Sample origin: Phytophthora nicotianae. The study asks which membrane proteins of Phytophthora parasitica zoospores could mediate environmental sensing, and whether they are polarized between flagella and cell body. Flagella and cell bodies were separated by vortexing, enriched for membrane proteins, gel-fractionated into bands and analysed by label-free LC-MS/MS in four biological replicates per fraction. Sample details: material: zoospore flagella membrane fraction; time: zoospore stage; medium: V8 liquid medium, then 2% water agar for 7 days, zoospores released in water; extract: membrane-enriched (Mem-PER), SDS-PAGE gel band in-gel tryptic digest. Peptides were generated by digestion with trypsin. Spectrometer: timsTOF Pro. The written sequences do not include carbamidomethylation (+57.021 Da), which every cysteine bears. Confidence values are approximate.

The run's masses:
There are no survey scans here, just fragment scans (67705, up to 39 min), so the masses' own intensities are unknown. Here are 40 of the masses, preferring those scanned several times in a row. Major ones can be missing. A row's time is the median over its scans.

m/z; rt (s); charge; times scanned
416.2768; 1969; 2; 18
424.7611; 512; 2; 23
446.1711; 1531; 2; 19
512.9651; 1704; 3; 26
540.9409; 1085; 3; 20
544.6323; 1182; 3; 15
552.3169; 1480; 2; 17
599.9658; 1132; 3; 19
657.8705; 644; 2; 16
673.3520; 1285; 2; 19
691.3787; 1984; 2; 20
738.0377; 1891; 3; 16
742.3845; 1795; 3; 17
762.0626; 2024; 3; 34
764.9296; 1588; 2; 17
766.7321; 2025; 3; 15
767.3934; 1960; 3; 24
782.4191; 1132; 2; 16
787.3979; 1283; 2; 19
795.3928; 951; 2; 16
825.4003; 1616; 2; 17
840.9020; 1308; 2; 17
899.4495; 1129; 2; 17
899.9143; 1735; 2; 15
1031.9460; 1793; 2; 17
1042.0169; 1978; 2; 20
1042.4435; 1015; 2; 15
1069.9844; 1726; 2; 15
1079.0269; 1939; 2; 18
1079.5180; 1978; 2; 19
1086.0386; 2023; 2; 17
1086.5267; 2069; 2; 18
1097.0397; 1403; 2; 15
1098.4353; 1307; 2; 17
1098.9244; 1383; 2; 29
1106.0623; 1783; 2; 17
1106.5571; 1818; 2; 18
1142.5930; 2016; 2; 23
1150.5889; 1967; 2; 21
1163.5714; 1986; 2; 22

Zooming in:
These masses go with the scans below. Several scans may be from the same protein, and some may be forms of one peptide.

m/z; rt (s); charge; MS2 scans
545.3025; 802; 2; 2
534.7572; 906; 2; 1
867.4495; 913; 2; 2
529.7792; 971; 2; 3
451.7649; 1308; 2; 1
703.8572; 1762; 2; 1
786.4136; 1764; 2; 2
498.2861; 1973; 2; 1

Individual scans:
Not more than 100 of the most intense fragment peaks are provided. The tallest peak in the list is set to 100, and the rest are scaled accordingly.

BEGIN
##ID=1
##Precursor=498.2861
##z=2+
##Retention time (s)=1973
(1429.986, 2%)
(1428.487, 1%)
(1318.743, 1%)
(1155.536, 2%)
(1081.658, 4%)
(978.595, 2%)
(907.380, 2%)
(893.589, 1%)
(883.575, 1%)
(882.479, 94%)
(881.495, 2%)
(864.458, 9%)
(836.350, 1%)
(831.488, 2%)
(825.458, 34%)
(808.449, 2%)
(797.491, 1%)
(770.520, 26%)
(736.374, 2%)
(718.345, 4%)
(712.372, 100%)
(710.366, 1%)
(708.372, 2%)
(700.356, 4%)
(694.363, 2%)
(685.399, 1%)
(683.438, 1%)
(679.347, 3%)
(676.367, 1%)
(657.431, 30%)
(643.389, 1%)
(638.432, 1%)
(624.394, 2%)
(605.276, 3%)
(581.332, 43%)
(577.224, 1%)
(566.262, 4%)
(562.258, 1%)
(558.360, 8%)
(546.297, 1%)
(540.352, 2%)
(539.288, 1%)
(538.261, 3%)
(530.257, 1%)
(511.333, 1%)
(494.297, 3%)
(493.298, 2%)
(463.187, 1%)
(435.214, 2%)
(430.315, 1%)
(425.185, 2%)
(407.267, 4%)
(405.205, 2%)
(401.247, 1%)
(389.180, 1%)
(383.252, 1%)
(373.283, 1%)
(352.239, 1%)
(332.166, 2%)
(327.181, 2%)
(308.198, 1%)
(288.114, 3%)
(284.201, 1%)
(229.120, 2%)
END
Possible identities:
- LGIMSSFLK	0.99
From: Dihydrolipoamide acetyltransferase component of pyruvate dehydrogenase complex (L914_02040, W2P1T4)
Assignments:
b3	284.20
IMS internal	332.17
y3	407.27
y4	494.30
y5	581.33
y6-H2O	694.36
y6	712.37
b7	736.37
y7	825.46
y8	882.48

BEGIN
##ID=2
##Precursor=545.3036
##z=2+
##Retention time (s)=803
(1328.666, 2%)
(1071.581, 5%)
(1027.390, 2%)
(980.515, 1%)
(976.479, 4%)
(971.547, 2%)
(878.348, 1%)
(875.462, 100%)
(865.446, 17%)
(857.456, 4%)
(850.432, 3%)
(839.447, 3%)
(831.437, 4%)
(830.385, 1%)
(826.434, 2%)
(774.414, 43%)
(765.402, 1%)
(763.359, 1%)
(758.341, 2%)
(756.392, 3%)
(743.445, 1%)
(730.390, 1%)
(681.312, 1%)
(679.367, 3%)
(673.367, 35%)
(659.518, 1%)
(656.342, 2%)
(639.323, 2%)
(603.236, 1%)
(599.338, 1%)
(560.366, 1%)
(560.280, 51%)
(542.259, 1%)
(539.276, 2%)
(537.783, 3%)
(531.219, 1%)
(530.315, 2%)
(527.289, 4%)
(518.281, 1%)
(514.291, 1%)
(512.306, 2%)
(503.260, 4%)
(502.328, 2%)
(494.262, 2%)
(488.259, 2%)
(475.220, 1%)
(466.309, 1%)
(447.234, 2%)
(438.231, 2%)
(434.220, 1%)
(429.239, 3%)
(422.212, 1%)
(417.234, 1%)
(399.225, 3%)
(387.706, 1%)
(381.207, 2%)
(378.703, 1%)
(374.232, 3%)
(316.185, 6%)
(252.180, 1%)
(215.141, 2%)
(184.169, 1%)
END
Possible identities:
- TLTTLGEQAR	0.99
From: Dihydrolipoamide acetyltransferase component of pyruvate dehydrogenase complex (L914_02040, W2P1T4)
Assignments:
b2	215.14
b3	316.19
y7-H2O²⁺	378.70
y7²⁺	387.71
b4-H2O	399.23
b4	417.23
y8²⁺	438.23
a5	502.33
y4	503.26
b5-H2O	512.31
b5	530.32
y5-H2O	542.26
y5	560.28
y6-NH3	656.34
y6	673.37
y7-H2O	756.39
y7	774.41
b8-H2O	826.43
y8-H2O	857.46
y8	875.46

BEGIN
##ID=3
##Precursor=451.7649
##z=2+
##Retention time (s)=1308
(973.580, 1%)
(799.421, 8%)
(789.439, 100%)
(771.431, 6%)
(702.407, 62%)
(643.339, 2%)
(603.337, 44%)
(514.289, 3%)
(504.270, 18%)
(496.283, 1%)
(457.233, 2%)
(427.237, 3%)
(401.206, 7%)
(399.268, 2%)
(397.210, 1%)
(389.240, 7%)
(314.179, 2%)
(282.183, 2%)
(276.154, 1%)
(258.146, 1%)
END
Possible identities:
- LSVVDIEK	0.99
From: Dihydrolipoamide acetyltransferase component of pyruvate dehydrogenase complex (L914_02040, W2P1T4)
Assignments:
y2-H2O	258.15
y2	276.15
b3-H2O	282.18
y3	389.24
b4	399.27
SVVD internal	401.21
VDIE internal	457.23
b5-H2O	496.28
y4	504.27
b5	514.29
y5	603.34
y6	702.41
y7-H2O	771.43
y7	789.44

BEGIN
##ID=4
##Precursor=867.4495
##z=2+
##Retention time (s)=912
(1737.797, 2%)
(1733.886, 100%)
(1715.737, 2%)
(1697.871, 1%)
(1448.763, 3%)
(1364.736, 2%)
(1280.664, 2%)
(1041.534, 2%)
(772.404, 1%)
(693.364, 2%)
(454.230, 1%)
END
Possible identities:
- PSTPAPAAPATPSAPSTGR	0.60
- anything else	0.40
From: Dihydrolipoamide acetyltransferase component of pyruvate dehydrogenase complex (L914_02040, W2P1T4), if the peptide is right
Assignments:
b5	454.23
b8	693.36
y8	772.40
y11	1041.53
y14	1280.66
y16	1448.76
precursor	1733.89

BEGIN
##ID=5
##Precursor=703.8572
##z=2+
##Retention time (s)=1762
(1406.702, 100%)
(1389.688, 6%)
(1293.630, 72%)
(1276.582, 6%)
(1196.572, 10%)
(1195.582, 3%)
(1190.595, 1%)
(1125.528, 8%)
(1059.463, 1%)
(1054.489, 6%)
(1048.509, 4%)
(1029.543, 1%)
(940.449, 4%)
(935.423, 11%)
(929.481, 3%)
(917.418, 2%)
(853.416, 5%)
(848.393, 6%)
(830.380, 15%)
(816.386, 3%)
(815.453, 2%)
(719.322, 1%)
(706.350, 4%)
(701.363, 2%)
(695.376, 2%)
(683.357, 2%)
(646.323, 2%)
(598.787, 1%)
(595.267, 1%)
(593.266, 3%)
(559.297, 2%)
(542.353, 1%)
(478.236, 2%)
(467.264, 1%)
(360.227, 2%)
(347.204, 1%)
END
Possible identities:
- IPAANSFIDMEAK	0.99
From: Dihydrolipoamide acetyltransferase component of pyruvate dehydrogenase complex (L914_02040, W2P1T4)
Assignments:
b5	467.26
y4	478.24
y5	593.27
y11²⁺	598.79
b7-H2O	683.36
b7	701.36
y6	706.35
y7	853.42
b9	929.48
y8	940.45
y9	1054.49
y10	1125.53
y11	1196.57
y12-NH3	1276.58
y12	1293.63
precursor	1406.70

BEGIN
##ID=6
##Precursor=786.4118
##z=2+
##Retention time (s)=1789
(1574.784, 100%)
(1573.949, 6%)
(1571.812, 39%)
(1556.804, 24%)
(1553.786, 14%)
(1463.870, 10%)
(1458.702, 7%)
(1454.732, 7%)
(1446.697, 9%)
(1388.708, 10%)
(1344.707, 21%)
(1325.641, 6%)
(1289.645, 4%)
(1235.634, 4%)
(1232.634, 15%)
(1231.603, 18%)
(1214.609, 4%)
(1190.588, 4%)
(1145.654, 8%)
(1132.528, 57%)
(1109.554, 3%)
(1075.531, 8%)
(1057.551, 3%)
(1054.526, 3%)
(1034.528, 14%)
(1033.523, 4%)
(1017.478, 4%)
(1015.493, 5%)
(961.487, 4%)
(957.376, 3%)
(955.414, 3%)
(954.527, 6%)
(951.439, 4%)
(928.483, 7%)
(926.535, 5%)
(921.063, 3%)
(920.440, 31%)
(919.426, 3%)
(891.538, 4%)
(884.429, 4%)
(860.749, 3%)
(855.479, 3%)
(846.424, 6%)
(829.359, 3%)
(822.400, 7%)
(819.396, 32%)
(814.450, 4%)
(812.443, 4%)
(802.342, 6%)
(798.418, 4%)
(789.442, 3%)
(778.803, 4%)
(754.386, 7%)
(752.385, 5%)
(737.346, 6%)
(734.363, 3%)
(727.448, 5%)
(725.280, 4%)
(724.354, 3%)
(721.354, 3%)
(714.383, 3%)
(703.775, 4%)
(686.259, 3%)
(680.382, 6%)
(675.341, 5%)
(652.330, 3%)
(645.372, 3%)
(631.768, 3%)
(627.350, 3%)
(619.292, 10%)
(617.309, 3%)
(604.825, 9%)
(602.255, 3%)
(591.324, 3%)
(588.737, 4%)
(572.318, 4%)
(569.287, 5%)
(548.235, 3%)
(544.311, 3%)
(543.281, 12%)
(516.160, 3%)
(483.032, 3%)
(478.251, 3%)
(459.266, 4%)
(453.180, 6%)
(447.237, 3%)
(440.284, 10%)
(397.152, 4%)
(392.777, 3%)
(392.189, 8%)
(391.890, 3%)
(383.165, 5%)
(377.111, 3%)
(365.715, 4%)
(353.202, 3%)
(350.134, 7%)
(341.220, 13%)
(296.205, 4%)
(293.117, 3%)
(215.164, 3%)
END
Possible identities:
- VQIVGDDLLCTNPK	0.90
From: phosphopyruvate hydratase (L916_07139, W2J6B1)
Assignments:
b3	341.22
b4	440.28
y5-NH3	602.26
y5	619.29
y10	1132.53
b11	1214.61
y11	1231.60
y12	1344.71
y13-H2O	1454.73
precursor	1571.81

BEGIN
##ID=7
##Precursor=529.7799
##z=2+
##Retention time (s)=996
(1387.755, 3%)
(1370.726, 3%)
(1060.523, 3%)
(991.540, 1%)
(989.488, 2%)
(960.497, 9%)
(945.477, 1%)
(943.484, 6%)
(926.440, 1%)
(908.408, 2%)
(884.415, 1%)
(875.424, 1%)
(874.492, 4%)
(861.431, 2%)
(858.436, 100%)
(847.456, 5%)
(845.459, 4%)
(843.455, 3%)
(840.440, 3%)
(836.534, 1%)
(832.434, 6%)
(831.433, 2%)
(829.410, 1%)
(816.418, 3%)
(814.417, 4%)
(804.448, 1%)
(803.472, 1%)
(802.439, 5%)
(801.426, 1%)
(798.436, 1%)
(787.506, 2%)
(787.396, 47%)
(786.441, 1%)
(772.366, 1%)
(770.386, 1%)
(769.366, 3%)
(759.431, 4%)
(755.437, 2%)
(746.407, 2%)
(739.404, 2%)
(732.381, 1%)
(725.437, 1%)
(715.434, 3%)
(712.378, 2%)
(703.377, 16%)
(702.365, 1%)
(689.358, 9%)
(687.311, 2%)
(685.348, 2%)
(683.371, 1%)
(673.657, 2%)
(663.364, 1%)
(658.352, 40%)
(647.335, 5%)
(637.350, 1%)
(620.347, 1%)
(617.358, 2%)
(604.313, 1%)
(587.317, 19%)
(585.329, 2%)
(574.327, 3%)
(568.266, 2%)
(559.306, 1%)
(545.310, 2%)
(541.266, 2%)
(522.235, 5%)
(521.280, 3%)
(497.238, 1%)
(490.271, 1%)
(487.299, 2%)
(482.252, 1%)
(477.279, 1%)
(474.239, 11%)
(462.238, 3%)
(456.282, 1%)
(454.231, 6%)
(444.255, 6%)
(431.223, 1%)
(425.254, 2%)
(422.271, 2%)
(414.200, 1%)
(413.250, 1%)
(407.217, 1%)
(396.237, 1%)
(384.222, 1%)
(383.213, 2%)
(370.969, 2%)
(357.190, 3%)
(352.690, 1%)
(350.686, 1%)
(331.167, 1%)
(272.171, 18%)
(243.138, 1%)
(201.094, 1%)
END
Possible identities:
- SIAEAISDPR	0.99
From: Dihydrolipoamide acetyltransferase component of pyruvate dehydrogenase complex (L914_02040, W2P1T4)
Assignments:
y2	272.17
b5-H2O	454.23
y4	474.24
b6	585.33
y5	587.32
y6	658.35
b8-H2O	769.37
y7-NH3	770.39
b8	787.40
y8-H2O	840.44
y8	858.44

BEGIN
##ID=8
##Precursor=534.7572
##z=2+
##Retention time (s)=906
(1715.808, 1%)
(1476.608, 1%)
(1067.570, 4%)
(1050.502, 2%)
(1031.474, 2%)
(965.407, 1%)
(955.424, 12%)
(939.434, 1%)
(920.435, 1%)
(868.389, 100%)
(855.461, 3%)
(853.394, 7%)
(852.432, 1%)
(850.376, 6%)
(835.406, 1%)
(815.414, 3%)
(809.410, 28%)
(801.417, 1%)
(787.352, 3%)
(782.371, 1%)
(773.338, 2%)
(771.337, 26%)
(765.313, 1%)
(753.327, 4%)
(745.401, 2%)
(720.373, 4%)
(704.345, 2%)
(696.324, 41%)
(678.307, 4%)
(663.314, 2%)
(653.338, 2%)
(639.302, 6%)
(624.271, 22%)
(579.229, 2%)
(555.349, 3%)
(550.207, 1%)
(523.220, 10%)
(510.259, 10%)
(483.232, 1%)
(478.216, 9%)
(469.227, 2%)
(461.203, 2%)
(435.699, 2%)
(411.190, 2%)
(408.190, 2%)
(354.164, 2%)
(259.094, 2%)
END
Possible identities:
- EELGESFEK at M+1	0.90
From: Dihydrolipoamide acetyltransferase component of pyruvate dehydrogenase complex (L914_02040, W2P1T4)
Assignments:
b2	259.09
b3-H2O	354.16
b4-H2O	411.19
y4	510.26
y5	639.30
y6-H2O	678.31
y6	696.32
y7	809.41
y8-H2O	920.44

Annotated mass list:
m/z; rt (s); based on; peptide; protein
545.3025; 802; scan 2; TLTTLGEQAR; Dihydrolipoamide acetyltransferase component of pyruvate dehydrogenase complex (W2P1T4)
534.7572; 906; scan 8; EELGESFEK at M+1; Dihydrolipoamide acetyltransferase component of pyruvate dehydrogenase complex (W2P1T4)
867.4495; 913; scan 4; PSTPAPAAPATPSAPSTGR (uncertain); Dihydrolipoamide acetyltransferase component of pyruvate dehydrogenase complex (W2P1T4), if the peptide is right
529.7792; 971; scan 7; SIAEAISDPR; Dihydrolipoamide acetyltransferase component of pyruvate dehydrogenase complex (W2P1T4)
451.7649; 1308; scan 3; LSVVDIEK; Dihydrolipoamide acetyltransferase component of pyruvate dehydrogenase complex (W2P1T4)
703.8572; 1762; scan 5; IPAANSFIDMEAK; Dihydrolipoamide acetyltransferase component of pyruvate dehydrogenase complex (W2P1T4)
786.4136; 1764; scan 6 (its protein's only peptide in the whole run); VQIVGDDLLCTNPK; phosphopyruvate hydratase (W2J6B1) (rests on one peptide)
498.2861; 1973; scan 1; LGIMSSFLK; Dihydrolipoamide acetyltransferase component of pyruvate dehydrogenase complex (W2P1T4)

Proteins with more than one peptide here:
- Scans 1, 2, 3, 5, 7 and 8: 6 peptides of Dihydrolipoamide acetyltransferase component of pyruvate dehydrogenase complex (L914_02040, W2P1T4). These scans cover residues 356-364, 370-378, 387-399, 430-447 and 530-539 of its 545 residues. Scan 4 may belong here too.